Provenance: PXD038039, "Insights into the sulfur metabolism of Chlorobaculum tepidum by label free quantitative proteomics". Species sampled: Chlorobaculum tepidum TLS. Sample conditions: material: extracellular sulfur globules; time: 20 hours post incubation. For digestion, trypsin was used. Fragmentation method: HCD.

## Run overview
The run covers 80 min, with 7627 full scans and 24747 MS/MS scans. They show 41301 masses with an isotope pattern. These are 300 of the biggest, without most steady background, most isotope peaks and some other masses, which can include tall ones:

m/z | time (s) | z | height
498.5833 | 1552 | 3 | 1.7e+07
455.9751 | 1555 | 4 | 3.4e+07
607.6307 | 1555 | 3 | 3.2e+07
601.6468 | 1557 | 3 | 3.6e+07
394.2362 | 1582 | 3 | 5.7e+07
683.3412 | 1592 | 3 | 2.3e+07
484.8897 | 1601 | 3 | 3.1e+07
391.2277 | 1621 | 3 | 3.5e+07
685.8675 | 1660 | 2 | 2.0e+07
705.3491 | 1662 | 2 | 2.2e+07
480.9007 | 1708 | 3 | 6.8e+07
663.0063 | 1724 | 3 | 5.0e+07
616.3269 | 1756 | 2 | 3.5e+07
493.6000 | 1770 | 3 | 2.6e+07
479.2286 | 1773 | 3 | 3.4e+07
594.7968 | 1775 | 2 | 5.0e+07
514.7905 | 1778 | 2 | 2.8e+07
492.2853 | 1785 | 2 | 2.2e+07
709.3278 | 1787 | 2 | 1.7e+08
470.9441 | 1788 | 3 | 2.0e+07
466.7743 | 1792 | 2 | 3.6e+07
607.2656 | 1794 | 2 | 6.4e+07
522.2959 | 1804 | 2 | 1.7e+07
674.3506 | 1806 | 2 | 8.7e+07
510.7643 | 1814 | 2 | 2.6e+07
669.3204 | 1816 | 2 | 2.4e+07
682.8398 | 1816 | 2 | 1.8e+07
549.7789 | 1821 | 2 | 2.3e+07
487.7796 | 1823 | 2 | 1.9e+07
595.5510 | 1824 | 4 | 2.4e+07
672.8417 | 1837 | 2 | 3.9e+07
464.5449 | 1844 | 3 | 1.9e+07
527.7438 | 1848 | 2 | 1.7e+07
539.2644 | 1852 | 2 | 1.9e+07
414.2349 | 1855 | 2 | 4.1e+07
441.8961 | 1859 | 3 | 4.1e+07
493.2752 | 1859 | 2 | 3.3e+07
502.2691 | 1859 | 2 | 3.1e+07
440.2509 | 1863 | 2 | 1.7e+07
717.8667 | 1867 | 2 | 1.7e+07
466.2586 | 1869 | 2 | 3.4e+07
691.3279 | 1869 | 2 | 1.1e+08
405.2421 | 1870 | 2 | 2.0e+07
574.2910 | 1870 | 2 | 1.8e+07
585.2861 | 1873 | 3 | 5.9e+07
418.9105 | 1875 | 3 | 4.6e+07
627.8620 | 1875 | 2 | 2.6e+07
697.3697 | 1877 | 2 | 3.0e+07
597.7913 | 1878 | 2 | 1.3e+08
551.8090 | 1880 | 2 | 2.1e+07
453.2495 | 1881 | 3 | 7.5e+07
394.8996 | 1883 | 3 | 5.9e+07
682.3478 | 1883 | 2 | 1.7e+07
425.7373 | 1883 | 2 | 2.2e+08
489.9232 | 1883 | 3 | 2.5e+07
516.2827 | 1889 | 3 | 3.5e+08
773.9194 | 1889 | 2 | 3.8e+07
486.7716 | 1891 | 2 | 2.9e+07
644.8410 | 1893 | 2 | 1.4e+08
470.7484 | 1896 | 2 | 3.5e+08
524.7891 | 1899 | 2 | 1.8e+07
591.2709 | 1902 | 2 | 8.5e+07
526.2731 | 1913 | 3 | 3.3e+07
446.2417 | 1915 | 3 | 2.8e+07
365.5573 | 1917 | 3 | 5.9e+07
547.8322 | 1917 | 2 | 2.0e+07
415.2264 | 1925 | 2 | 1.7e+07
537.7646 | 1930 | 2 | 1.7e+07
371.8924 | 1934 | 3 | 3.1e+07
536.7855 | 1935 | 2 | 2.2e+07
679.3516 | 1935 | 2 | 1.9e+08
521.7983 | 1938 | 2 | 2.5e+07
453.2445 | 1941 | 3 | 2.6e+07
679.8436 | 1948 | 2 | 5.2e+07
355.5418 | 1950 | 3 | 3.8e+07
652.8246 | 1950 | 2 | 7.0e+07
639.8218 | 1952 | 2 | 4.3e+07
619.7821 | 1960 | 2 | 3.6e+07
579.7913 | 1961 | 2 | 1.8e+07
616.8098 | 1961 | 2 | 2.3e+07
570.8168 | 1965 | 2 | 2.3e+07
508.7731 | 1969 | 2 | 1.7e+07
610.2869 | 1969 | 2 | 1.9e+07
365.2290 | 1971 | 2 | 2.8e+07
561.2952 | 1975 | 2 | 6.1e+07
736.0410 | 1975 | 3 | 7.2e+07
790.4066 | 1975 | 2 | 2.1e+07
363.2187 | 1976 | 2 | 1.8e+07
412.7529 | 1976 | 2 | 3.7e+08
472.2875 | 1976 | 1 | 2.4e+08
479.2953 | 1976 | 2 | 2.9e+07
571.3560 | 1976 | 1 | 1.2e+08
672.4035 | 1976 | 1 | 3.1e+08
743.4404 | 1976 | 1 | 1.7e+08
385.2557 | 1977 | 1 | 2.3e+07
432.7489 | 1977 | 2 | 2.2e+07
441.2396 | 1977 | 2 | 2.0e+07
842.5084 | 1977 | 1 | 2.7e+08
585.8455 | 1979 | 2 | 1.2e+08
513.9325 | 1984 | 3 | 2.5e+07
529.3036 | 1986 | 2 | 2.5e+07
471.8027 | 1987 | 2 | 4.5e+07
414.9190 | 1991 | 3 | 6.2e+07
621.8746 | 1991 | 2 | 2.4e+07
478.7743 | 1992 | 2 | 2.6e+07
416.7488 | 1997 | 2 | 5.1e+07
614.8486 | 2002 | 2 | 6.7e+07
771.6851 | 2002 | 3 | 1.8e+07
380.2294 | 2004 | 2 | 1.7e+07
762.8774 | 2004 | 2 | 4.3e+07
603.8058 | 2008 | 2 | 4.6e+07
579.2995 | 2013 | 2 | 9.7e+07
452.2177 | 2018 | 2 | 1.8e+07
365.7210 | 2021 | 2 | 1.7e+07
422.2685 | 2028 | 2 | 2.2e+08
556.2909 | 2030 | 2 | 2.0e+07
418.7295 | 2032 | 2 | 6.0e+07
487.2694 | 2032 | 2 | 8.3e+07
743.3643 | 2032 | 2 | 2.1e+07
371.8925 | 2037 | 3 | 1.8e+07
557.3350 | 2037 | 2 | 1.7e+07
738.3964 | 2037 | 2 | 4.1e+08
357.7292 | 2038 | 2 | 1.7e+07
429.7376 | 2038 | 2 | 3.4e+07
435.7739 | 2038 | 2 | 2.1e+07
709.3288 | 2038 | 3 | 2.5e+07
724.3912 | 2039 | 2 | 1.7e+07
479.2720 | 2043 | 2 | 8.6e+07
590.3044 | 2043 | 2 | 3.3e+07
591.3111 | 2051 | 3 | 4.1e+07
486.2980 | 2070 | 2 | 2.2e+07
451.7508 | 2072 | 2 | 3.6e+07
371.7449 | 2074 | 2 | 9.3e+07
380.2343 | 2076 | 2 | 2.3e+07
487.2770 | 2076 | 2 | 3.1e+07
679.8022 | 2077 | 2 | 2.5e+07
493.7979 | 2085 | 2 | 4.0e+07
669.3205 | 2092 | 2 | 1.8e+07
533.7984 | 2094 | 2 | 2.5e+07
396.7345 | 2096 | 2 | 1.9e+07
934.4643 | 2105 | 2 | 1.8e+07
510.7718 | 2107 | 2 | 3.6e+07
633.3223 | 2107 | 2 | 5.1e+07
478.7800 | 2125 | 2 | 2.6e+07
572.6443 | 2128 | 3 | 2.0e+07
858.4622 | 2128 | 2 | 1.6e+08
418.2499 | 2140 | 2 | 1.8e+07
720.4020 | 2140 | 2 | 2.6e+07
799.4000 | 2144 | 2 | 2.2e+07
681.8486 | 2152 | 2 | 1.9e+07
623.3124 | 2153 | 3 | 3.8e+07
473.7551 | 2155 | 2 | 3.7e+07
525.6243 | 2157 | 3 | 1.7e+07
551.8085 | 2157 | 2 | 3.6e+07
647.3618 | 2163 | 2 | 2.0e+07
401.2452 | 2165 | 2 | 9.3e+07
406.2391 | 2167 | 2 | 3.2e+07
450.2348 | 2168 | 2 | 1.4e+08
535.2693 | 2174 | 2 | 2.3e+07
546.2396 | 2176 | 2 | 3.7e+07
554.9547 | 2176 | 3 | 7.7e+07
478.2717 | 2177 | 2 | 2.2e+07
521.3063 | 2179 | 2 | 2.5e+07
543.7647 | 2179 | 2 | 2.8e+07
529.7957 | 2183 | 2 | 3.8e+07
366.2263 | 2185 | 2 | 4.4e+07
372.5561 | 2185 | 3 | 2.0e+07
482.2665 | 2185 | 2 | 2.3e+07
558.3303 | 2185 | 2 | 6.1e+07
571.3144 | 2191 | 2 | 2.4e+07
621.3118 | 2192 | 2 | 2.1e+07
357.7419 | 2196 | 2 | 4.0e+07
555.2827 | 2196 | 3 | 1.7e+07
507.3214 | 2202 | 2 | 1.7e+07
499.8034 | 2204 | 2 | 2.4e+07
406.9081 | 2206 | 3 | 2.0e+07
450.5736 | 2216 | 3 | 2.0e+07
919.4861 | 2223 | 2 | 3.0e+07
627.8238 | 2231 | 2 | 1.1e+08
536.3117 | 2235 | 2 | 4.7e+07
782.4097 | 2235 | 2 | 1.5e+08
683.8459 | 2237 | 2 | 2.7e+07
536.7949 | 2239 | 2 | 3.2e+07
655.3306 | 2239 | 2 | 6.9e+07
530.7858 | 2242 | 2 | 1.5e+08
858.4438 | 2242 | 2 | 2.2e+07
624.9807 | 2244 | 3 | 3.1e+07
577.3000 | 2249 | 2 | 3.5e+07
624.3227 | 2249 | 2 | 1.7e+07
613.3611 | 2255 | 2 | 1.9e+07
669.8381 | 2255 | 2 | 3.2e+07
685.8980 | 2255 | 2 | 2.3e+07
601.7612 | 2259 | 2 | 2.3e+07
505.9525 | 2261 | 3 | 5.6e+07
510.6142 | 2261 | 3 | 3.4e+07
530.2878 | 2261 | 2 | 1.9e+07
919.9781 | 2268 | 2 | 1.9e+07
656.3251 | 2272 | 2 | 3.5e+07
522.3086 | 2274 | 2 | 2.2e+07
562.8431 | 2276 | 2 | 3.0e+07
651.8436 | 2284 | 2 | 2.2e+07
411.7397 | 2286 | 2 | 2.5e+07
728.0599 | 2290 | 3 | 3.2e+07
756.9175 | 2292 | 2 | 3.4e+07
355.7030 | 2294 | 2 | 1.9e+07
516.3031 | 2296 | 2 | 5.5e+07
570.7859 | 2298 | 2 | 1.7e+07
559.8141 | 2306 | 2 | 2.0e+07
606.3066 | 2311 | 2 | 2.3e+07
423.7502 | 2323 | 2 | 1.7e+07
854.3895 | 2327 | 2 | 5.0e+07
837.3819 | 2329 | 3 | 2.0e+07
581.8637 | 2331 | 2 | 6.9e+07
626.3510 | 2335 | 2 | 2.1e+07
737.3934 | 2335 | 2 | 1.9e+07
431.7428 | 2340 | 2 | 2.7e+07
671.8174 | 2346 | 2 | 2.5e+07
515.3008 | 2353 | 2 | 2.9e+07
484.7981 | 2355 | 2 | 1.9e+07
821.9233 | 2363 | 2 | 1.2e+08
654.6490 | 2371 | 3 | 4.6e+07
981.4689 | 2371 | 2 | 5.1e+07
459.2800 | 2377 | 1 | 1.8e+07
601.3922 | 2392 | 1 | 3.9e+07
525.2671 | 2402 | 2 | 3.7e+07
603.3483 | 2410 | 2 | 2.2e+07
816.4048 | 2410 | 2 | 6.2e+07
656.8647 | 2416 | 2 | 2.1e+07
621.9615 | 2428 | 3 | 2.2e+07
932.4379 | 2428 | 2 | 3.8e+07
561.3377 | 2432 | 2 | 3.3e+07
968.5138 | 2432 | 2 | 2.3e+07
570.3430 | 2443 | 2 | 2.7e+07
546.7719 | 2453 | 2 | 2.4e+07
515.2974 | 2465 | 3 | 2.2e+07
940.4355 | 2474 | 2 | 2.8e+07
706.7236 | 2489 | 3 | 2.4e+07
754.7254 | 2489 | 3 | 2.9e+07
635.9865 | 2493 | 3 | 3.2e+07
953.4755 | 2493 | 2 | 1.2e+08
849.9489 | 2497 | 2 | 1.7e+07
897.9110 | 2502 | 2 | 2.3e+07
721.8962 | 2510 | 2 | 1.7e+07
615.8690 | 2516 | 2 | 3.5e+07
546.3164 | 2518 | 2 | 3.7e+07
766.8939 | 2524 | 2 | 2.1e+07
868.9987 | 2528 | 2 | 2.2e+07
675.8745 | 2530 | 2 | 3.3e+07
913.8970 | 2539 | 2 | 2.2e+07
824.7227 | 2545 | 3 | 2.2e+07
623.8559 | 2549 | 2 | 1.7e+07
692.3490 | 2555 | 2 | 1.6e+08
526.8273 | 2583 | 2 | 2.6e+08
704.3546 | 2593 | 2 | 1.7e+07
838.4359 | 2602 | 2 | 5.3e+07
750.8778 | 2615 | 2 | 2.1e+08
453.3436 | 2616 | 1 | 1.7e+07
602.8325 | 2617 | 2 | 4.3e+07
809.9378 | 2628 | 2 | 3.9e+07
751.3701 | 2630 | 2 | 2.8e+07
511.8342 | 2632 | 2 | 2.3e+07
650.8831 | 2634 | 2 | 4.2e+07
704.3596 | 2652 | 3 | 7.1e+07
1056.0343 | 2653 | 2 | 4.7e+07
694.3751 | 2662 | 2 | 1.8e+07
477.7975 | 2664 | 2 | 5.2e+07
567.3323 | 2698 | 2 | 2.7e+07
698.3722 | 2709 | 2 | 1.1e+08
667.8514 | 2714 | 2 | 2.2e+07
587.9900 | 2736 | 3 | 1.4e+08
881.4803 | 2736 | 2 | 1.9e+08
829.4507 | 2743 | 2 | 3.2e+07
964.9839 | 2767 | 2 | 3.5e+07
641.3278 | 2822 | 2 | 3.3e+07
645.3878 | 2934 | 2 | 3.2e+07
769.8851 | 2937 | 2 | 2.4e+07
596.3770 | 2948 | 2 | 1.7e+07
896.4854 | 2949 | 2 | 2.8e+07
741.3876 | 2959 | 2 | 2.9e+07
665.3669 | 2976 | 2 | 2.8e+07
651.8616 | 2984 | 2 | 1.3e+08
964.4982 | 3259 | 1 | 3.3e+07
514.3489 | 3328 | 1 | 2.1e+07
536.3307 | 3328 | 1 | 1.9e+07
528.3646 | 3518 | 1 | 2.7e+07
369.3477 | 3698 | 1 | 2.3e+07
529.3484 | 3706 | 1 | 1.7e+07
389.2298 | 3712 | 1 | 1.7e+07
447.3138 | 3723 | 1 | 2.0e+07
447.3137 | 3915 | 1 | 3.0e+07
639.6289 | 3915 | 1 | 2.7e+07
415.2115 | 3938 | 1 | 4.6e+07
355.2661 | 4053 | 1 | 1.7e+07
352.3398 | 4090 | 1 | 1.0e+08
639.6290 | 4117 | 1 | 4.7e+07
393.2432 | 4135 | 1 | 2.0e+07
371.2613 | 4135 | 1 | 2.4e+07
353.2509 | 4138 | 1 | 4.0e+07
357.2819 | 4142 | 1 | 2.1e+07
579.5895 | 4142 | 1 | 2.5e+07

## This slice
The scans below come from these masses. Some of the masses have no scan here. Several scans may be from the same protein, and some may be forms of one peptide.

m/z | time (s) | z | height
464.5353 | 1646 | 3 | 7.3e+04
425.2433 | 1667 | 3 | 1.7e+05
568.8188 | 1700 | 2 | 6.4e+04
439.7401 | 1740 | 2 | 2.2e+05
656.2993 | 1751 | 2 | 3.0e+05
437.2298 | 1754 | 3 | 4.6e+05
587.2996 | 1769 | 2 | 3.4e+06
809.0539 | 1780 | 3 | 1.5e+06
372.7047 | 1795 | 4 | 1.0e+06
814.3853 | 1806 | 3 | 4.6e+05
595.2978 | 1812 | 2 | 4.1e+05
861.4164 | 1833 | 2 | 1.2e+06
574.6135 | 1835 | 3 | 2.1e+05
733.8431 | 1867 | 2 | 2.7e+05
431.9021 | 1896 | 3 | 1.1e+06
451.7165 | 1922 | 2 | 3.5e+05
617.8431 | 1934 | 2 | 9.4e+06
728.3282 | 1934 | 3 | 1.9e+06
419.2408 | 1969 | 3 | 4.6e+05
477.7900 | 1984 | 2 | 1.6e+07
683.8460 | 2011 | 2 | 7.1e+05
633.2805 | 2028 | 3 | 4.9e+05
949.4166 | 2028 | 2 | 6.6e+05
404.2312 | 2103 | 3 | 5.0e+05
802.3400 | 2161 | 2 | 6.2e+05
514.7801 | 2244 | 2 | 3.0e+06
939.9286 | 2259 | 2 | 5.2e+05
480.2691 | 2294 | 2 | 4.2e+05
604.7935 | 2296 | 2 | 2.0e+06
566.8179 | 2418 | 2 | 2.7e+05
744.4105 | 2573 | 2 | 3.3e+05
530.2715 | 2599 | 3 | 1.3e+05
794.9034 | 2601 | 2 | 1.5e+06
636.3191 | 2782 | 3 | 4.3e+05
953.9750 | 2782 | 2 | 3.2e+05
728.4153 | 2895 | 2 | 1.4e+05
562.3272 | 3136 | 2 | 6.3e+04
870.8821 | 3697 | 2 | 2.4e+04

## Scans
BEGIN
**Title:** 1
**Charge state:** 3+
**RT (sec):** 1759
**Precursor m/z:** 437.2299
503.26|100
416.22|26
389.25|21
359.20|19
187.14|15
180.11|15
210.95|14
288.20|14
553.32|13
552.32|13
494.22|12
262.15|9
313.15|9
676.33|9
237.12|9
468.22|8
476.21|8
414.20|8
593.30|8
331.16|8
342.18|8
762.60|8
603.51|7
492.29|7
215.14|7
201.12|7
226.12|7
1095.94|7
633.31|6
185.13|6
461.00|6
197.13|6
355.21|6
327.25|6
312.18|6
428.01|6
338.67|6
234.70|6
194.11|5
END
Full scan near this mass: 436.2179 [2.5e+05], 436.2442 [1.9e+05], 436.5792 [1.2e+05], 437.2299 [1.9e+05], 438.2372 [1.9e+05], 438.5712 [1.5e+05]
ID: SDKYVTISGPSR
Confidence: near certain
Protein: LPS export ABC transporter periplasmic protein LptC (CT0253, Q8KFR9)
Fragment annotation: y3 2+ at 180.11 | int. TI-CO at 187.14 | int. TI-H2O at 197.13 | int. VT at 201.12 | int. TI at 215.14 | y2 at 262.15 | b3-H2O at 313.15 | b3 at 331.16 | b6-H2O 2+ at 338.67 | y3-NH3 at 342.18 | y3 at 359.20 | y4 at 416.22 | b4-H2O at 476.21 | b4 at 494.22 | y5 at 503.26 | b5 at 593.30 | b6-H2O at 676.33

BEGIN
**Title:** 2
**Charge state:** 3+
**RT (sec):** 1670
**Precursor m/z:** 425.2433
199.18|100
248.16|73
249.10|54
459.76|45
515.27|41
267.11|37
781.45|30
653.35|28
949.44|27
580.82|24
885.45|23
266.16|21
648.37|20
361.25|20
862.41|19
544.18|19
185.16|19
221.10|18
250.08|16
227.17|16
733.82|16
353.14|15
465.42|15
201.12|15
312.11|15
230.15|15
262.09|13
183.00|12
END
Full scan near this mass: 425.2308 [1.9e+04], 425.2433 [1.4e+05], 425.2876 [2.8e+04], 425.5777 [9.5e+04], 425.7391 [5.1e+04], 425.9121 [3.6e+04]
ID: LIEHKEYITK
Confidence: near certain
Protein: Probable phosphoketolase (CT1524, Q8KCA0)
Fragment annotation: a2 at 199.18 | b2 at 227.17 | y2-H2O at 230.15 | y2 at 248.16 | int. EH-H2O at 249.10 | int. HK at 266.16 | int. EH at 267.11 | y3 at 361.25 | y7 2+ at 459.76 | y8-H2O 2+ at 515.27 | y9 2+ at 580.82 | y5 at 653.35 | y6 at 781.45

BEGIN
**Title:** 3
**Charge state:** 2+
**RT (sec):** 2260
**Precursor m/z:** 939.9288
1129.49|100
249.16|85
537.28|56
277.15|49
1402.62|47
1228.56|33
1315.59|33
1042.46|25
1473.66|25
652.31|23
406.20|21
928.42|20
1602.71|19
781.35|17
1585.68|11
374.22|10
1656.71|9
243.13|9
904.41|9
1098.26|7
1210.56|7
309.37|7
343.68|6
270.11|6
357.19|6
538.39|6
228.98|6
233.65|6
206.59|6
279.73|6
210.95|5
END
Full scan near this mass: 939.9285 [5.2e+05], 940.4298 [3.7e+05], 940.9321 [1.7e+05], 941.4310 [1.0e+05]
ID: YLEASSVSNFEDYQAR
Confidence: near certain
Protein: Serine--tRNA ligase (serS, Q8KES6)
Fragment annotation: int. LE at 243.13 | a2 at 249.16 | b2 at 277.15 | y3-NH3 at 357.19 | y3 at 374.22 | b3 at 406.20 | y4 at 537.28 | y5 at 652.31 | y6 at 781.35 | y7 at 928.42 | y8 at 1042.46 | y9 at 1129.49 | y10-H2O at 1210.56 | y10 at 1228.56 | y11 at 1315.59 | y12 at 1402.62 | y13 at 1473.66 | y14-NH3 at 1585.68 | y14 at 1602.71

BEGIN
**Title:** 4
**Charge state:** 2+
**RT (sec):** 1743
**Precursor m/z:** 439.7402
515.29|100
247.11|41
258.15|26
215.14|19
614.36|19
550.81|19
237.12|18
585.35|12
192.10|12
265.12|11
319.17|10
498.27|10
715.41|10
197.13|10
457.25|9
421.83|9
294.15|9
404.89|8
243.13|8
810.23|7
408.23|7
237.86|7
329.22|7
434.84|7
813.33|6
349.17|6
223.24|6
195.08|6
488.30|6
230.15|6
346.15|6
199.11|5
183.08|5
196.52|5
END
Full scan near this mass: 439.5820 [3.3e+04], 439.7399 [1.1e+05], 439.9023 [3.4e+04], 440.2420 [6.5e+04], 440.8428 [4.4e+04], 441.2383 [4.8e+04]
ID: YTVPVSGR
Confidence: near certain
Protein: Methyltransferase type 12 (CT1637, Q8KBZ3)
Fragment annotation: int. VP at 197.13 | a2 at 237.12 | b2-H2O at 247.11 | y5 2+ at 258.15 | b2 at 265.12 | y3 at 319.17 | y5-NH3 at 498.27 | y5 at 515.29 | y6 at 614.36 | y7 at 715.41

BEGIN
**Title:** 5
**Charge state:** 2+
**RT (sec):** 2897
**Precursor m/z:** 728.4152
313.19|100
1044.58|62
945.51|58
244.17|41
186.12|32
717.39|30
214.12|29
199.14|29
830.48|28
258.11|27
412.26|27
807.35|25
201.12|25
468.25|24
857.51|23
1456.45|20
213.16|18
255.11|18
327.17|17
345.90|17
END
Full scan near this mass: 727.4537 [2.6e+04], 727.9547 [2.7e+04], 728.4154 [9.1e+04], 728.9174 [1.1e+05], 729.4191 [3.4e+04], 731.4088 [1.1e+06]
ID: VVNVVDLMTLQPK
Confidence: near certain
Protein: Probable phosphoketolase (CT1524, Q8KCA0)
Fragment annotation: int. VN-CO at 186.12 | b2 at 199.14 | int. VN at 214.12 | y2 at 244.17 | b3 at 313.19 | b4 at 412.26 | y6 at 717.39 | y7 at 830.48 | y8 at 945.51 | y9 at 1044.58

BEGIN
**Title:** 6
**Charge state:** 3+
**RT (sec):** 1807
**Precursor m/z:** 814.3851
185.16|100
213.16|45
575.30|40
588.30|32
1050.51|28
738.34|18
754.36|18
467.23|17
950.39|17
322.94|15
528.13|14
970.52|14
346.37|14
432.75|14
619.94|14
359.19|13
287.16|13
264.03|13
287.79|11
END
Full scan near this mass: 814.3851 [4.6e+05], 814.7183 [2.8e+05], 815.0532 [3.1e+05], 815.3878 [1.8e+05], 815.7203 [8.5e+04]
ID: VIM(+15.99)TSGETVEVDNPSKM(+31.99)PETTK
Confidence: toss-up
Protein: Elongation factor 4 (lepA, Q8KCH0), if the peptide is right
Fragment annotation: a2 at 185.16 | b2 at 213.16 | y5 at 575.30 | y6 at 738.34 | y13 2+ at 754.36 | y9 at 1050.51

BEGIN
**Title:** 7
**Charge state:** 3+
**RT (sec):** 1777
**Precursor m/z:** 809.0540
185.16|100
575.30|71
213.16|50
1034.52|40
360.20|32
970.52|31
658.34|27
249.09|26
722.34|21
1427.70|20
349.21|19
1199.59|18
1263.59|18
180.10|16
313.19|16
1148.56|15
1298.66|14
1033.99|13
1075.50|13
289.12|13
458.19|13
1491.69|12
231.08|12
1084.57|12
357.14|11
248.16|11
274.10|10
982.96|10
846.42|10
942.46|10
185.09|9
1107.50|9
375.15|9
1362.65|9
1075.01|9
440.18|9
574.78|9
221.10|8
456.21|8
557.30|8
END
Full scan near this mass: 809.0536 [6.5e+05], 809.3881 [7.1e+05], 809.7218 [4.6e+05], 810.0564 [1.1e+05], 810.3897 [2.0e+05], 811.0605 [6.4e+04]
ID: VIM(+15.99)TSGETVEVDNPSKM(+15.99)PETTK
Confidence: near certain
Protein: Elongation factor 4 (lepA, Q8KCH0)
Fragment annotation: int. PS at 185.09 | a2 at 185.16 | b2 at 213.16 | int. M(+15.99)T-CO at 221.10 | int. M(+15.99)T-H2O at 231.08 | y2 at 248.16 | int. M(+15.99)T at 249.09 | int. SGE at 274.10 | int. PSK at 313.19 | y3 at 349.21 | b3 at 360.20 | int. TSGE at 375.15 | int. EVDN at 458.19 | y5-H2O at 557.30 | y10 2+ at 574.78 | y5 at 575.30 | y6-CH4SO at 658.34 | y6 at 722.34 | y15 2+ at 846.42 | y9-CH4SO at 970.52 | y18 2+ at 982.96 | y9 at 1034.52 | y10-CH4SO at 1084.57 | y10 at 1148.56 | y11-CH4SO at 1199.59 | y11 at 1263.59 | y12-CH4SO at 1298.66 | y12 at 1362.65 | y13-CH4SO at 1427.70 | y13 at 1491.69

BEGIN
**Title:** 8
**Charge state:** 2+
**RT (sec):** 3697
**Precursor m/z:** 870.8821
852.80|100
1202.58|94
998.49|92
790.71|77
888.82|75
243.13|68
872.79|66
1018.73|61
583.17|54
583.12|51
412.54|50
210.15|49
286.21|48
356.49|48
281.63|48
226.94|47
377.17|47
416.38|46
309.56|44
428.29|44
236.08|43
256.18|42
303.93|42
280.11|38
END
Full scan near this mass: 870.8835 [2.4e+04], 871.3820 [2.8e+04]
ID: not identified

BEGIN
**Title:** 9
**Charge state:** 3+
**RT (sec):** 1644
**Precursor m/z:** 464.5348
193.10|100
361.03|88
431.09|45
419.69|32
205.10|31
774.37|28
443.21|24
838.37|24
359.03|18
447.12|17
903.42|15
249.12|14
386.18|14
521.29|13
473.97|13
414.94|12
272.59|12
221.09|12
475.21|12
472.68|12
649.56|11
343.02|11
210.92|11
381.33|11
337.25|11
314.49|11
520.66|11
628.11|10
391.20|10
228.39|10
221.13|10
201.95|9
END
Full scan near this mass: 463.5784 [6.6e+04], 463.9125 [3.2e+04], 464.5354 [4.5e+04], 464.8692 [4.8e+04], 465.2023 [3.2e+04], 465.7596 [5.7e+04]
ID: GYGFESDDAM(+15.99)KR
Confidence: very likely
Protein: LPS export ABC transporter periplasmic protein LptC (CT0253, Q8KFR9)
Fragment annotation: a2 at 193.10 | b2 at 221.09 | y7 2+ at 419.69 | y8-H2O 2+ at 475.21 | y4 at 521.29 | y7-CH4SO at 774.37 | y7 at 838.37 | y8-CH4SO at 903.42

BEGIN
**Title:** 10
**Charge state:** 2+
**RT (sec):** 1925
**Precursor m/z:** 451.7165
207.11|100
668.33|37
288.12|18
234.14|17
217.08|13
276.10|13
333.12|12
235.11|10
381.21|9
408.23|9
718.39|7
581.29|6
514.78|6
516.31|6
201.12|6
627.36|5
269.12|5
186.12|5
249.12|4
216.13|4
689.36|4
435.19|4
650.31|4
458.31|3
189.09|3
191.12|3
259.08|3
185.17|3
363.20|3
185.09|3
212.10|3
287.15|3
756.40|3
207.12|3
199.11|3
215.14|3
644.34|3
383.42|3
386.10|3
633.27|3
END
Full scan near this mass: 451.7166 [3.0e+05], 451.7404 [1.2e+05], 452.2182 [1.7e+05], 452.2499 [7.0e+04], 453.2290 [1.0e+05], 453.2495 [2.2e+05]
ID: SFSEAFSK
Confidence: likely
Protein: Polymerase/histidinol phosphatase N-terminal domain-containing protein (CT0328, Q8KFJ8), if the peptide is right
Fragment annotation: int. SE-CO at 189.09 | a2 at 207.11 | y2-H2O at 216.13 | int. SE at 217.08 | y2 at 234.14 | b2 at 235.11 | int. SEA at 288.12 | y3-H2O at 363.20 | y3 at 381.21 | y5 at 581.29 | y6-H2O at 650.31 | y6 at 668.33

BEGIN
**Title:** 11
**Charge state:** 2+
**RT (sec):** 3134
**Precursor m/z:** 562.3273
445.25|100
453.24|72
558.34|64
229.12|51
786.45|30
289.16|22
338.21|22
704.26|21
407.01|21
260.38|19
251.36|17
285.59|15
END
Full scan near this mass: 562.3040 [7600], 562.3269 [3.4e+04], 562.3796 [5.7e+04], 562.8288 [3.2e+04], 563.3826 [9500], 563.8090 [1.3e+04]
ID: (-17.03)-QIIDLIGVNR
Confidence: near certain
Protein: Elongation factor 4 (lepA, Q8KCH0)
Fragment annotation: int. ID at 229.12 | y2 at 289.16 | b3 at 338.21 | y4 at 445.25 | b4 at 453.24 | y5 at 558.34 | y7 at 786.45

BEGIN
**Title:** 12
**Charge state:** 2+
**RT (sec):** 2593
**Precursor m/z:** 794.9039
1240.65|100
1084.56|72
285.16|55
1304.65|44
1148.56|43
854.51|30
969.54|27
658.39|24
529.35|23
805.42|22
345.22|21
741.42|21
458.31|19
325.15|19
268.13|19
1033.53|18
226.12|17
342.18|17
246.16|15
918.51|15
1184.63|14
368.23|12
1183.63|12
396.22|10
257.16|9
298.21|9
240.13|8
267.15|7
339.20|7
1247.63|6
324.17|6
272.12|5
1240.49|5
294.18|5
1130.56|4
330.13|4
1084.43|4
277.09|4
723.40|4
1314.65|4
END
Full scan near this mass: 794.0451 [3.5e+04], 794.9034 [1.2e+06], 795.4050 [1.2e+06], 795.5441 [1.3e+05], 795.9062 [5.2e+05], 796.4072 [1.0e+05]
ID: NGIGVDDLM(+15.99)EAIVAR
Confidence: near certain
Protein: Elongation factor 4 (lepA, Q8KCH0)
Fragment annotation: y2 at 246.16 | a3 at 257.16 | b3-H2O at 267.15 | b3-NH3 at 268.13 | int. GVD at 272.12 | int. M(+15.99)E at 277.09 | b3 at 285.16 | b4-H2O at 324.17 | b4-NH3 at 325.15 | int. VDD at 330.13 | b4 at 342.18 | y3 at 345.22 | y4 at 458.31 | y5 at 529.35 | y6 at 658.39 | y7-CH4SO at 741.42 | y7 at 805.42 | y8-CH4SO at 854.51 | y8 at 918.51 | y9-CH4SO at 969.54 | y9 at 1033.53 | y10-CH4SO at 1084.56 | y10-H2O at 1130.56 | y10 at 1148.56 | y11-CH4SO at 1183.63 | y11-CH4SO M+1 at 1184.63 | y12-CH4SO at 1240.65 | y11 at 1247.63 | y12 at 1304.65

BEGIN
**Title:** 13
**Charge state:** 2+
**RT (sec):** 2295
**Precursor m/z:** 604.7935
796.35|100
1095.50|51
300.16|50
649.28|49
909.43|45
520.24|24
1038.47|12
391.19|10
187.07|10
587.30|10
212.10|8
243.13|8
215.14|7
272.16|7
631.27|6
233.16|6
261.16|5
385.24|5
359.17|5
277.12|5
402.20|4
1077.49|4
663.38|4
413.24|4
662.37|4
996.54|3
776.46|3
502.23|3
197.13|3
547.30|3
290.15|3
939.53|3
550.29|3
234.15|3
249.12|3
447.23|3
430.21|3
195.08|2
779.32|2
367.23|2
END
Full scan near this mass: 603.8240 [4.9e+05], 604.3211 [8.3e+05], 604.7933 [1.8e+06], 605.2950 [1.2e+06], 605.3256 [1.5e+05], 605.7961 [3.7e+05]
ID: LGELFEETDR
Confidence: near certain
Protein: Probable phosphoketolase (CT1524, Q8KCA0)
Fragment annotation: int. GE at 187.07 | int. EL-CO at 215.14 | int. LF-CO at 233.16 | int. EL at 243.13 | int. FE-CO at 249.12 | int. LF at 261.16 | a3 at 272.16 | int. FE at 277.12 | y2 at 290.15 | b3 at 300.16 | a4 at 385.24 | y3 at 391.19 | b4 at 413.24 | int. GELF at 447.23 | y4-H2O at 502.23 | y4 at 520.24 | y5-H2O at 631.27 | y5 at 649.28 | y6-NH3 at 779.32 | y6 at 796.35 | y7 at 909.43 | y8 at 1038.47 | y9-H2O at 1077.49 | y9 at 1095.50

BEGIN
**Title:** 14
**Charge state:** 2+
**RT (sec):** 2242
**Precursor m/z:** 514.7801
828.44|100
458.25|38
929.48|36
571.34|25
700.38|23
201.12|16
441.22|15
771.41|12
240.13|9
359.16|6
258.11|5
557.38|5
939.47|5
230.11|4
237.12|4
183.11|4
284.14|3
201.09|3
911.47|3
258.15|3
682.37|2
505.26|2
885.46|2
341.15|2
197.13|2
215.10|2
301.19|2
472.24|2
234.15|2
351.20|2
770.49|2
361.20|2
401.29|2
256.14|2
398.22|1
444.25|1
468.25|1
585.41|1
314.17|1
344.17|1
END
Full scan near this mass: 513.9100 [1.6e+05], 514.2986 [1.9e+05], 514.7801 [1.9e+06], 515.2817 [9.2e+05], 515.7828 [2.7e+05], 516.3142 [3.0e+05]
ID: VTGAEIPWR
Confidence: near certain
Protein: Probable phosphoketolase (CT1524, Q8KCA0)
Fragment annotation: b2-H2O at 183.11 | int. AE at 201.09 | b2 at 201.12 | int. TGA at 230.11 | b3-H2O at 240.13 | int. PW-CO at 256.14 | int. GAE at 258.11 | b3 at 258.15 | int. PW at 284.14 | int. AEI at 314.17 | y2-NH3 at 344.17 | int. TGAE at 359.16 | y2 at 361.20 | y3-NH3 at 441.22 | y3 at 458.25 | y4 at 571.34 | y5-H2O at 682.37 | y5 at 700.38 | y6 at 771.41 | y7 at 828.44 | y8-H2O at 911.47 | y8 at 929.48

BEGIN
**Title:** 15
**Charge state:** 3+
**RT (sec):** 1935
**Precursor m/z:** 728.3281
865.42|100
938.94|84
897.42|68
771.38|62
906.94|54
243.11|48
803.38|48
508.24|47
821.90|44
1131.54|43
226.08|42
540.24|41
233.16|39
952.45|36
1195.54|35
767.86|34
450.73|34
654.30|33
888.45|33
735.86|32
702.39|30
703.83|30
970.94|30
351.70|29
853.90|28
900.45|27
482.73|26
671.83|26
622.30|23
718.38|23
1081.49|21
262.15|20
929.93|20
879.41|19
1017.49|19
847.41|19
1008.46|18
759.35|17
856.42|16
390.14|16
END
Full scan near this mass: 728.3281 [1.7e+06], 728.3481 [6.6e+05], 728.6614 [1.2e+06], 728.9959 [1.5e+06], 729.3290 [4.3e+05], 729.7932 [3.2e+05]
ID: NQM(+15.99)STAQVLDDM(+15.99)DLERER
Confidence: near certain
Protein: Elongation factor 4 (lepA, Q8KCH0)
Fragment annotation: b2-NH3 at 226.08 | b2 at 243.11 | y5 2+ at 351.70 | b3 at 390.14 | y7-CH4SO 2+ at 450.73 | y7 2+ at 482.73 | y8-CH4SO 2+ at 508.24 | y8 2+ at 540.24 | y10-CH4SO 2+ at 622.30 | y10 2+ at 654.30 | y11-CH4SO 2+ at 671.83 | y5 at 702.39 | y11 2+ at 703.83 | y12-CH4SO 2+ at 735.86 | y12-NH3 2+ at 759.35 | y12 2+ at 767.86 | y13-CH4SO 2+ at 771.38 | y13 2+ at 803.38 | y14-CH4SO 2+ at 821.90 | y14 2+ at 853.90 | y15-CH4SO 2+ at 865.42 | y15 2+ at 897.42 | y7-CH4SO at 900.45 | y16-CH4SO 2+ at 938.94 | y16 2+ at 970.94

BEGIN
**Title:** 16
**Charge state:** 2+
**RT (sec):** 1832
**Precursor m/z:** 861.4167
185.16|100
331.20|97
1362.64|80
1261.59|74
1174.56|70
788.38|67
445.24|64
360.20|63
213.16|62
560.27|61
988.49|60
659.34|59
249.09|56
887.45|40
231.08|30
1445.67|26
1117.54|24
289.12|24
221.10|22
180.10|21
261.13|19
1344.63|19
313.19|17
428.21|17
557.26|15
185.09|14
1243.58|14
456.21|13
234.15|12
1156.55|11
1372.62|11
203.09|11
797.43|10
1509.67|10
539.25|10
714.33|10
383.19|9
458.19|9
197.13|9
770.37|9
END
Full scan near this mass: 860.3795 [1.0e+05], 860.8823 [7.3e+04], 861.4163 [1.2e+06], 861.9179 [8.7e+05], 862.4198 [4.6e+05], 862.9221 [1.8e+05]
Relative to scan 7, this peptide measures about 703.32 Da lighter. Shared peaks include scan 7's b2 and b3. Shifted by that mass: scan 7's y9 to 331.20 (y3 here), y10 to 445.24 (y4 here), y11 to 560.27 (y5 here), y12 to 659.34 (y6 here), y13 to 788.38 (y7 here).
ID: VIM(+15.99)TSGETVEVDNPSK
Confidence: near certain
Protein: Elongation factor 4 (lepA, Q8KCH0)
Fragment annotation: int. PS at 185.09 | a2 at 185.16 | b2 at 213.16 | int. M(+15.99)T-CO at 221.10 | int. M(+15.99)T-H2O at 231.08 | y2 at 234.15 | int. M(+15.99)T at 249.09 | int. IM(+15.99) at 261.13 | y3-H2O at 313.19 | y3 at 331.20 | b3 at 360.20 | y4-NH3 at 428.21 | y4 at 445.24 | int. EVDN at 458.19 | y5 at 560.27 | y6 at 659.34 | y7-H2O at 770.37 | y7 at 788.38 | y8 at 887.45 | y9 at 988.49 | y10 at 1117.54 | y11-H2O at 1156.55 | y11 at 1174.56 | y12-H2O at 1243.58 | y12 at 1261.59 | y13-H2O at 1344.63 | y13 at 1362.64 | y14-CH4SO at 1445.67 | y14 at 1509.67

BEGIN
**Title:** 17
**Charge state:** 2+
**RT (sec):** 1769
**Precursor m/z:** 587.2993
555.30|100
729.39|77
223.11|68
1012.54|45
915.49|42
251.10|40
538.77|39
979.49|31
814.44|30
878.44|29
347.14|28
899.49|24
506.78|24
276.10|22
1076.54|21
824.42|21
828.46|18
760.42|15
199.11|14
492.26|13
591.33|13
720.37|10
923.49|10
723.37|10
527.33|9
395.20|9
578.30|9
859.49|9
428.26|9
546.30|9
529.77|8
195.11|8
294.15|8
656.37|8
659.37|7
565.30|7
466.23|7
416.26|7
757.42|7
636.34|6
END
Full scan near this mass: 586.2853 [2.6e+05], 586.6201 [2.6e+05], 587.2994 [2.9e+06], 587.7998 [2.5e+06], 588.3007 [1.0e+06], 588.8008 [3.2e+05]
ID: PPTGTEVGM(+15.99)IR
Confidence: near certain
Protein: Elongation factor 4 (lepA, Q8KCH0)
Fragment annotation: b2 at 195.11 | y4-CH4SO at 428.26 | y4 at 492.26 | y10-CH4SO 2+ at 506.78 | y5-CH4SO at 527.33 | y10-H2O 2+ at 529.77 | y10 2+ at 538.77 | prec-CH4SO 2+ at 555.30 | prec-H2O 2+ at 578.30 | y5 at 591.33 | y6-CH4SO at 656.37 | y6 at 720.37 | y7-CH4SO at 757.42 | y8-CH4SO at 814.44 | y8 at 878.44 | y9-CH4SO at 915.49 | y9 at 979.49 | y10-CH4SO at 1012.54 | y10 at 1076.54
Probably mixed in: M(+15.99)QAVPTDQLR/2 at m/z 587.80, with b2 at 276.10 | b3 at 347.14 | y3 at 416.26 | y6 at 729.39 | y7 at 828.46 | y8 at 899.49

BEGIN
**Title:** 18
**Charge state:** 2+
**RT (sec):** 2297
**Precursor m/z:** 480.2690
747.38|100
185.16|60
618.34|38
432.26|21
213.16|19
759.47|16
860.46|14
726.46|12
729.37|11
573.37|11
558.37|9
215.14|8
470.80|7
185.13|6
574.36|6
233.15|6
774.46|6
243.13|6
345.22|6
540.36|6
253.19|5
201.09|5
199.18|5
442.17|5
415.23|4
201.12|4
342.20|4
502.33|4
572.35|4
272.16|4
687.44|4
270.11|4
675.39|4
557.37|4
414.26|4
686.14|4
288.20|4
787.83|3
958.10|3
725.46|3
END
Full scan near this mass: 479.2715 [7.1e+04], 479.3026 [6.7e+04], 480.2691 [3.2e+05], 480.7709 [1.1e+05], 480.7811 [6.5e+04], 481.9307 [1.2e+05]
ID: VIEWSGIR
Confidence: near certain
Protein: Triosephosphate isomerase (tpiA, Q8KCH7)
Fragment annotation: a2 at 185.16 | b2 at 213.16 | int. IE-CO at 215.14 | int. IE at 243.13 | y2 at 288.20 | b3 at 342.20 | y3 at 345.22 | y4-NH3 at 415.23 | y4 at 432.26 | y5 at 618.34 | y6-H2O at 729.37 | y6 at 747.38 | y7 at 860.46

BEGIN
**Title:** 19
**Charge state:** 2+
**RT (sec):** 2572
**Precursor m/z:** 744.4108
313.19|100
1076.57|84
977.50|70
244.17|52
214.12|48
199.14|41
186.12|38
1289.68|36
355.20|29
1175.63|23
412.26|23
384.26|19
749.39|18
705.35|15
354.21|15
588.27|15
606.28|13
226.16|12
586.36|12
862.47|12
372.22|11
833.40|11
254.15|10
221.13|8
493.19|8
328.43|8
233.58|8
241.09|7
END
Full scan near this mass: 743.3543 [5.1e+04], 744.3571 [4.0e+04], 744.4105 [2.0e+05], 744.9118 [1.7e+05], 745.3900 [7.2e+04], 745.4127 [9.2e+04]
Compared with scan 5, the neutral mass is about 31.99 Da heavier. Recurring here: that scan's b2, b3, b4 and y2. Shifted by that mass: that scan's y6 to 749.39, y7 to 862.47, y8 to 977.50, y9 to 1076.57.
ID: VVNVVDLM(+31.99)TLQPK
Confidence: very likely
Protein: Probable phosphoketolase (CT1524, Q8KCA0)
Fragment annotation: int. VN-CO at 186.12 | b2 at 199.14 | int. VN at 214.12 | y2-H2O at 226.16 | y2 at 244.17 | b3 at 313.19 | y3-H2O at 354.21 | y3-NH3 at 355.20 | y3 at 372.22 | a4 at 384.26 | b4 at 412.26 | y5 at 586.36 | y6 at 749.39 | y7 at 862.47 | y8 at 977.50 | y9 at 1076.57 | y10 at 1175.63 | y11 at 1289.68

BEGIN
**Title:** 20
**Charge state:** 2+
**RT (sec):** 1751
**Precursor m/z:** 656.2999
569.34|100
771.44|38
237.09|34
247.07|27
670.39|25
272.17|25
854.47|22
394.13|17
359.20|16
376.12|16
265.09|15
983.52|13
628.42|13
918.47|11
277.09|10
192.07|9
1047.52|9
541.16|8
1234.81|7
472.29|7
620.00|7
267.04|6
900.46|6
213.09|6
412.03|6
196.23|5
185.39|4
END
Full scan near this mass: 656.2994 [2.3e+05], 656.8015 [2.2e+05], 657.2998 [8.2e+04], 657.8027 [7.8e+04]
ID: M(+31.99)TEM(+15.99)TTPLSPR
Confidence: very likely
Protein: Probable phosphoketolase (CT1524, Q8KCA0)
Fragment annotation: a2 at 237.09 | b2-H2O at 247.07 | b2 at 265.09 | y2 at 272.17 | int. EM(+15.99) at 277.09 | y3 at 359.20 | b3-H2O at 376.12 | b3 at 394.13 | y4 at 472.29 | b4 at 541.16 | y5 at 569.34 | y6 at 670.39 | y7 at 771.44 | y8-CH4SO at 854.47 | y8-H2O at 900.46 | y8 at 918.47 | y9-CH4SO at 983.52 | y9 at 1047.52

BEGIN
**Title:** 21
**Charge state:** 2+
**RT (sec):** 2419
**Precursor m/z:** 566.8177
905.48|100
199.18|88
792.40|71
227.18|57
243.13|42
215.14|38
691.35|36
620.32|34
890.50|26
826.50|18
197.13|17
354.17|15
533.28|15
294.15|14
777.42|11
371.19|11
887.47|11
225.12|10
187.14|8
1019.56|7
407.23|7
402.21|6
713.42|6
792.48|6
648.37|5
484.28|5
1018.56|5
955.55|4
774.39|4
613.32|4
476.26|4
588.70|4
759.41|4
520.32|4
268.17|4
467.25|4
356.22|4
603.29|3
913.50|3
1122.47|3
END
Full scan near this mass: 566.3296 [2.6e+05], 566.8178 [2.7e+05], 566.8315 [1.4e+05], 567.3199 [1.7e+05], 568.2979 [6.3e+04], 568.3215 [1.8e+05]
ID: IEIEQIIM(+15.99)K
Confidence: near certain
Protein: Polymerase/histidinol phosphatase N-terminal domain-containing protein (CT0328, Q8KFJ8)
Fragment annotation: a2 at 215.14 | b2-H2O at 225.12 | b2 at 243.13 | y2 at 294.15 | b3 at 356.22 | int. IEQ at 371.19 | y3 at 407.23 | b4-H2O at 467.25 | int. IEQI at 484.28 | y4 at 520.32 | b5 at 613.32 | y5 at 648.37 | y6-CH4SO at 713.42 | y6-H2O at 759.41 | y6 at 777.42 | y7-CH4SO at 826.50 | y7 at 890.50 | y8-CH4SO at 955.55

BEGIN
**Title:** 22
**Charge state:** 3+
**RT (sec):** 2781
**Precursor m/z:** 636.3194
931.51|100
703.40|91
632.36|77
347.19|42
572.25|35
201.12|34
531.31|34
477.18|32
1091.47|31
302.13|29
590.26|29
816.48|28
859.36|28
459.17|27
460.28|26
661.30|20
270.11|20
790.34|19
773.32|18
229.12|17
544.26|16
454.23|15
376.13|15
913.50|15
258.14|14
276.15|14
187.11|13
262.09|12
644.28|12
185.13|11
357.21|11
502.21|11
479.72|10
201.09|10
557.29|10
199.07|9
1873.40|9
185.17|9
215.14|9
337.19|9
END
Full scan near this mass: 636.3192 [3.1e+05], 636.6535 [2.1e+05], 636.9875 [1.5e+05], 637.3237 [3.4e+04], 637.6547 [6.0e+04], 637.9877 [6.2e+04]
ID: M(+15.99)NNTIAESVDLATAIAEK
Confidence: near certain
Protein: Triosephosphate isomerase (tpiA, Q8KCH7)
Fragment annotation: int. IA at 185.13 | int. SV at 187.11 | int. AE at 201.09 | int. DL-CO at 201.12 | int. TI at 215.14 | int. DL at 229.12 | y2-H2O at 258.14 | b2 at 262.09 | y2 at 276.15 | int. SVD at 302.13 | y3 at 347.19 | int. LATA at 357.21 | b3 at 376.13 | b4-H2O at 459.17 | y4 at 460.28 | b4 at 477.18 | y5 at 531.31 | b5-H2O at 572.25 | b5 at 590.26 | y6 at 632.36 | b6-NH3 at 644.28 | b6 at 661.30 | y7 at 703.40 | b7-NH3 at 773.32 | b7 at 790.34 | y8 at 816.48 | b8-H2O at 859.36 | y9-H2O at 913.50 | y9 at 931.51 | b10 at 1091.47

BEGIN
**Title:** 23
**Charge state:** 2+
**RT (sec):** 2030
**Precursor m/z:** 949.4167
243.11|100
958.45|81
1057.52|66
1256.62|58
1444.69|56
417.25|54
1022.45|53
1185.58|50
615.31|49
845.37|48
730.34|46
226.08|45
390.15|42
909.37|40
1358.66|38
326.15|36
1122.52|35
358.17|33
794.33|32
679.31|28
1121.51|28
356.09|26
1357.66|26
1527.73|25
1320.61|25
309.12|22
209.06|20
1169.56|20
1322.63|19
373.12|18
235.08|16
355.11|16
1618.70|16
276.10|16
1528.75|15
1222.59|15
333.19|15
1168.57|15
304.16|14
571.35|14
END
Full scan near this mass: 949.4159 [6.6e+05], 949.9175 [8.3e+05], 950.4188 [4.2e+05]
Against scan 15, the neutral mass is about 285.14 Da lighter. Recurring here: that scan's b2 and b3. Moved by the same mass: scan 15's y5 to 417.25 (y3 here).
ID: NQM(+15.99)STAQVLDDM(+15.99)DLER
Confidence: near certain
Protein: Elongation factor 4 (lepA, Q8KCH0)
Fragment annotation: b2-NH3 at 226.08 | b2 at 243.11 | y2 at 304.16 | b3-CH4SO at 326.15 | b3-NH3 at 373.12 | b3 at 390.15 | y3 at 417.25 | y5-CH4SO at 615.31 | y5 at 679.31 | y6-CH4SO at 730.34 | y6 at 794.33 | y7-CH4SO at 845.37 | y7 at 909.37 | y8-CH4SO at 958.45 | y8 at 1022.45 | y9-CH4SO at 1057.52 | y9 at 1121.51 | y9 M+1 at 1122.52 | y10-CH4SO at 1185.58 | y11-CH4SO at 1256.62 | y11 at 1320.61 | y12-CH4SO at 1357.66 | y12-CH4SO M+1 at 1358.66 | y13-CH4SO at 1444.69

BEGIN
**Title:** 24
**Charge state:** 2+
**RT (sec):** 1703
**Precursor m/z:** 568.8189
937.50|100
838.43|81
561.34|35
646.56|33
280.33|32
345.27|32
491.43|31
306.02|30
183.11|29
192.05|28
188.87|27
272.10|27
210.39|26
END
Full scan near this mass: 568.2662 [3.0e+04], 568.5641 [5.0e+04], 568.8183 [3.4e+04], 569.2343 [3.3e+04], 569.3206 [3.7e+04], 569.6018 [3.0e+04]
ID: AKVTELYGQK
Confidence: toss-up
Protein: Triosephosphate isomerase (tpiA, Q8KCH7), if the peptide is right
Fragment annotation: b2-NH3 at 183.11 | y7 at 838.43 | y8 at 937.50

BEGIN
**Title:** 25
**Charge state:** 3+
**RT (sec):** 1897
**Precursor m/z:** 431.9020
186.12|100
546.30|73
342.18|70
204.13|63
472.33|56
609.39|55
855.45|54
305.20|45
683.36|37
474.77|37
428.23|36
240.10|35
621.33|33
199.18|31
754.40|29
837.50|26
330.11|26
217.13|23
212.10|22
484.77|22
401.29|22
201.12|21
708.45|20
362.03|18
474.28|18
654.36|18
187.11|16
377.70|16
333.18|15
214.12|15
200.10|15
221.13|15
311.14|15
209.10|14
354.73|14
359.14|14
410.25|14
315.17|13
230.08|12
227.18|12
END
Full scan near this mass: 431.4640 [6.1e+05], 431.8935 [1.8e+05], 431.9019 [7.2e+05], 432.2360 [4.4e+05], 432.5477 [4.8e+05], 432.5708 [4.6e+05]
ID: EQAQEVHALIR
Confidence: near certain
Protein: Triosephosphate isomerase (tpiA, Q8KCH7)
Fragment annotation: b2-H2O at 240.10 | y5 2+ at 305.20 | b3-H2O at 311.14 | y6 2+ at 354.73 | y3 at 401.29 | y7-H2O 2+ at 410.25 | y4 at 472.33 | y8-H2O 2+ at 474.28 | y8-NH3 2+ at 474.77 | y5 at 609.39 | y6 at 708.45 | y7 at 837.50
Probably mixed in: NVIITAHGNSLR/3 at m/z 432.25, with b2 at 214.12 | y5 at 546.30 | y6 at 683.36 | y7 at 754.40 | y8 at 855.45

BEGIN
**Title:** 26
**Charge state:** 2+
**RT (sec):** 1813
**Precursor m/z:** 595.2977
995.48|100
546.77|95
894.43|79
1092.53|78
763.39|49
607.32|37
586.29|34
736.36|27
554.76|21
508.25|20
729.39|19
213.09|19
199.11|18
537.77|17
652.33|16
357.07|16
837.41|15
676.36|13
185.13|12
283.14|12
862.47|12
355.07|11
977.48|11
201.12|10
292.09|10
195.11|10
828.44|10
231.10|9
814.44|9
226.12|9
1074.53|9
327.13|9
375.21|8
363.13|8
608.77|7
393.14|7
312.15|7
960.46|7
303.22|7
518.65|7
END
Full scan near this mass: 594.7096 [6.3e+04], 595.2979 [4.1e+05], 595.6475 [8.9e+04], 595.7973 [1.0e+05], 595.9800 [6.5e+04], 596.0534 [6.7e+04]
Against scan 17, this peptide measures about 16.00 Da heavier. Recurring here: that scan's b2. Shifted by that mass: scan 17's y4 to 508.25, y5 to 607.32, y6 to 736.36, y8 to 894.43, y9 to 995.48.
ID: PPTGTEVGM(+31.99)IR
Confidence: very likely
Protein: Elongation factor 4 (lepA, Q8KCH0)
Fragment annotation: b2 at 195.11 | int. PT at 199.11 | int. TE-H2O at 213.09 | int. TE at 231.10 | y4 at 508.25 | y10-H2O 2+ at 537.77 | y10 2+ at 546.77 | prec-H2O 2+ at 586.29 | y5 at 607.32 | y6 at 736.36 | y7 at 837.41 | y8 at 894.43 | y9 at 995.48 | y10-H2O at 1074.53 | y10 at 1092.53

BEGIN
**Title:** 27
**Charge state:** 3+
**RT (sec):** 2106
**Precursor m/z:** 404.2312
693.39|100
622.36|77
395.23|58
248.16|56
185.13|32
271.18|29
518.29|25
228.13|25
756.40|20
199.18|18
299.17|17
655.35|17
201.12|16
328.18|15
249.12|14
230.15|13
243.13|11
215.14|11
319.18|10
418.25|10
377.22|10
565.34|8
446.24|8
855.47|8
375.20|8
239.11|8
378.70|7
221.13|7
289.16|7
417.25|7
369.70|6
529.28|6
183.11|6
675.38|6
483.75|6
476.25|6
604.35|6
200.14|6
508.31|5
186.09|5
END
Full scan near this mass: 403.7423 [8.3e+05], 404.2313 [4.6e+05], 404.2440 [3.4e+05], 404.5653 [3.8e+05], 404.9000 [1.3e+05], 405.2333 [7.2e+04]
ID: LLEVTHTLER
Confidence: near certain
Protein: Elongation factor 4 (lepA, Q8KCH0)
Fragment annotation: a2 at 199.18 | y5-H2O 2+ at 319.18 | y5 2+ at 328.18 | y6-H2O 2+ at 369.70 | y6 2+ at 378.70 | y3 at 417.25 | y8-H2O 2+ at 483.75 | y4 at 518.29 | y5 at 655.35 | b6-H2O at 675.38 | b6 at 693.39 | y6 at 756.40 | y7 at 855.47
Probably mixed in: IAGGIFTK/2 at m/z 403.74, with b2 at 185.13 | y2 at 248.16 | b4 at 299.17 | y3 at 395.23 | y4 at 508.31 | y5 at 565.34 | y6 at 622.36

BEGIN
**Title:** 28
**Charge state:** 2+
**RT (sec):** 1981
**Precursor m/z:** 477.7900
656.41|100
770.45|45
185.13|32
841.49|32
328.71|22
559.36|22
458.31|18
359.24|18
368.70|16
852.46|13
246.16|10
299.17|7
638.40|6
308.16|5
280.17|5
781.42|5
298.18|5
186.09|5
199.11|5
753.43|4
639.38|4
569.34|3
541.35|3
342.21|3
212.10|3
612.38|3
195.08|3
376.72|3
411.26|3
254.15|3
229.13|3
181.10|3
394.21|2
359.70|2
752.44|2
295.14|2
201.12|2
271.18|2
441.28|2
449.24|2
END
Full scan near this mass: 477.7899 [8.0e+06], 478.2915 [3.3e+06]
ID: IANPTVLAR
Confidence: near certain
Protein: Probable phosphoketolase (CT1524, Q8KCA0)
Fragment annotation: int. PT-H2O at 181.10 | b2 at 185.13 | int. AN at 186.09 | int. PT at 199.11 | int. TV at 201.12 | int. NP at 212.10 | y2-NH3 at 229.13 | y2 at 246.16 | a3 at 271.18 | int. PTV-H2O at 280.17 | int. PTV at 298.18 | b3 at 299.17 | y6 2+ at 328.71 | y3-NH3 at 342.21 | y3 at 359.24 | y7-H2O 2+ at 376.72 | int. PTVL at 411.26 | y4-NH3 at 441.28 | y4 at 458.31 | y5-H2O at 541.35 | y5 at 559.36 | y6-H2O at 638.40 | y6-NH3 at 639.38 | y6 at 656.41 | y7-H2O at 752.44 | y7-NH3 at 753.43 | y7 at 770.45 | y8 at 841.49

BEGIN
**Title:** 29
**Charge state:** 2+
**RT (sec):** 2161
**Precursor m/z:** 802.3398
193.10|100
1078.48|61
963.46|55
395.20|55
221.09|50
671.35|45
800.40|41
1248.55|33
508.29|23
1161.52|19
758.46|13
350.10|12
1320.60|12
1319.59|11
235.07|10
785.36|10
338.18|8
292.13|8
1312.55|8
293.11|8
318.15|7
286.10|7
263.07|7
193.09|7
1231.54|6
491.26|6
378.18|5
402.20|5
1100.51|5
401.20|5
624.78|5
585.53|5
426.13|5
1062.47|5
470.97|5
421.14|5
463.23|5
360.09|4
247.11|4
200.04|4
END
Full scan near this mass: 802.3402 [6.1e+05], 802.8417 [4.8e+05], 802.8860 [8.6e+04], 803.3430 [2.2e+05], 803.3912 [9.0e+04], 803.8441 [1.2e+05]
ID: GYASM(+15.99)DYEYIGYR
Confidence: near certain
Protein: Elongation factor 4 (lepA, Q8KCH0)
Fragment annotation: a2 at 193.10 | b2 at 221.09 | int. SM(+15.99) at 235.07 | int. M(+15.99)D at 263.07 | b3 at 292.13 | int. YE at 293.11 | y2 at 338.18 | int. SM(+15.99)D at 350.10 | y3-NH3 at 378.18 | y3 at 395.20 | int. ASM(+15.99)D at 421.14 | int. M(+15.99)DY at 426.13 | y4-NH3 at 491.26 | y4 at 508.29 | y5 at 671.35 | y6 at 800.40 | y7 at 963.46 | y8 at 1078.48 | y9-CH4SO at 1161.52 | y10-CH4SO at 1248.55 | y10 at 1312.55 | y11-CH4SO at 1319.59 | y11-CH4SO M+1 at 1320.60

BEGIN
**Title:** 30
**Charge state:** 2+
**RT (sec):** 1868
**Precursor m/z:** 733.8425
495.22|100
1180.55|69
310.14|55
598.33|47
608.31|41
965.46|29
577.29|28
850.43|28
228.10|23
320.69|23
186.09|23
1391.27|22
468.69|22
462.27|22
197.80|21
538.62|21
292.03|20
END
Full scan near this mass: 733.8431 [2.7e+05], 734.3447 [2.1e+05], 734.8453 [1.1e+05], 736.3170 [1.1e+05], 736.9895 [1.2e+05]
ID: TGQGSADELIGQM(+31.99)K
Confidence: toss-up
Protein: Serine--tRNA ligase (serS, Q8KES6), if the peptide is right
Fragment annotation: int. GQ at 186.09 | y2 at 310.14 | y4 at 495.22 | y5 at 608.31 | y7 at 850.43 | y8 at 965.46 | y11 at 1180.55

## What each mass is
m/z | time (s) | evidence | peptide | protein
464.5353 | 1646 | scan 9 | GYGFESDDAM(+15.99)KR | LPS export ABC transporter periplasmic protein LptC (Q8KFR9)
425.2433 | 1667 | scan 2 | LIEHKEYITK | CT1524
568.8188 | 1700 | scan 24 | AKVTELYGQK (uncertain) | tpiA, if the peptide is right
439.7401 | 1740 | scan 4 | YTVPVSGR | Methyltransferase type 12 (Q8KBZ3)
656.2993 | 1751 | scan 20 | M(+31.99)TEM(+15.99)TTPLSPR | CT1524
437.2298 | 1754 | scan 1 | SDKYVTISGPSR | LPS export ABC transporter periplasmic protein LptC (Q8KFR9)
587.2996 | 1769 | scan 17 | PPTGTEVGM(+15.99)IR | lepA
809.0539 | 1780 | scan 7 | VIM(+15.99)TSGETVEVDNPSKM(+15.99)PETTK | lepA
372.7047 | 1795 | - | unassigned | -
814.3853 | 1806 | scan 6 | VIM(+15.99)TSGETVEVDNPSKM(+31.99)PETTK (only a guess) | lepA, if the peptide is right
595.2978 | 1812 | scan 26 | PPTGTEVGM(+31.99)IR | lepA
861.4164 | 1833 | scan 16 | VIM(+15.99)TSGETVEVDNPSK | lepA
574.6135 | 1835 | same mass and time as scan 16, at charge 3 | VIM(+15.99)TSGETVEVDNPSK | lepA
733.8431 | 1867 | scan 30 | TGQGSADELIGQM(+31.99)K (only a guess) | serS, if the peptide is right
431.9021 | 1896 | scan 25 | EQAQEVHALIR | tpiA
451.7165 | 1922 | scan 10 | SFSEAFSK (uncertain) | Polymerase/histidinol phosphatase N-terminal domain-containing protein (Q8KFJ8), if the peptide is right
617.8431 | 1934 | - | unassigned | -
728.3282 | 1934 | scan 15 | NQM(+15.99)STAQVLDDM(+15.99)DLERER | lepA
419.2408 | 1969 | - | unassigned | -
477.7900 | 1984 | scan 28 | IANPTVLAR | CT1524
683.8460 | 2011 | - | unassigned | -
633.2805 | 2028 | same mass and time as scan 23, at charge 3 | NQM(+15.99)STAQVLDDM(+15.99)DLER | lepA
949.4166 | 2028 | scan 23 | NQM(+15.99)STAQVLDDM(+15.99)DLER | lepA
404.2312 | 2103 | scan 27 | LLEVTHTLER | lepA
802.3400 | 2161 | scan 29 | GYASM(+15.99)DYEYIGYR | lepA
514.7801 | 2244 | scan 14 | VTGAEIPWR | CT1524
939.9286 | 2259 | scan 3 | YLEASSVSNFEDYQAR | serS
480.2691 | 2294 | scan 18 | VIEWSGIR | tpiA
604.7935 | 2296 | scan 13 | LGELFEETDR | CT1524
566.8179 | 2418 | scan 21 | IEIEQIIM(+15.99)K | Polymerase/histidinol phosphatase N-terminal domain-containing protein (Q8KFJ8)
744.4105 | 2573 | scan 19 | VVNVVDLM(+31.99)TLQPK | CT1524
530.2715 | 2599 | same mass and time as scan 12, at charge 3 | NGIGVDDLM(+15.99)EAIVAR | lepA
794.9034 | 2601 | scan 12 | NGIGVDDLM(+15.99)EAIVAR | lepA
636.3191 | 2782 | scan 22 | M(+15.99)NNTIAESVDLATAIAEK | tpiA
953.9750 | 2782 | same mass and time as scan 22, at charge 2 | M(+15.99)NNTIAESVDLATAIAEK | tpiA
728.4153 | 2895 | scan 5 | VVNVVDLMTLQPK | CT1524
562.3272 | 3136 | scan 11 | (-17.03)-QIIDLIGVNR | lepA
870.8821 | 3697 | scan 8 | unassigned | -

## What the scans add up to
- Scans 1 and 9: 2 peptides of LPS export ABC transporter periplasmic protein LptC (CT0253, Q8KFR9). These scans cover residues 104-115 and 119-130 of its 143 residues.
- Scans 2, 5, 13, 14, 19, 20 and 28: 6 peptides of Probable phosphoketolase (CT1524, Q8KCA0). These scans cover residues 1-11, 210-218, 430-439, 506-514, 655-667 and 767-776 of its 791 residues.
- Scans 7, 11, 12, 15, 16, 17, 23, 26, 27 and 29: 9 peptides of Elongation factor 4 (lepA, Q8KCH0). These scans cover residues 2-12, 31-58, 154-163, 173-187, 382-403 and 473-485 of its 605 residues. Scan 6 may belong here too.
- Scans 18, 22 and 25: 3 peptides of Triosephosphate isomerase (tpiA, Q8KCH7). These scans cover residues 7-24, 49-56 and 175-185 of its 245 residues. Scan 24 may belong here too.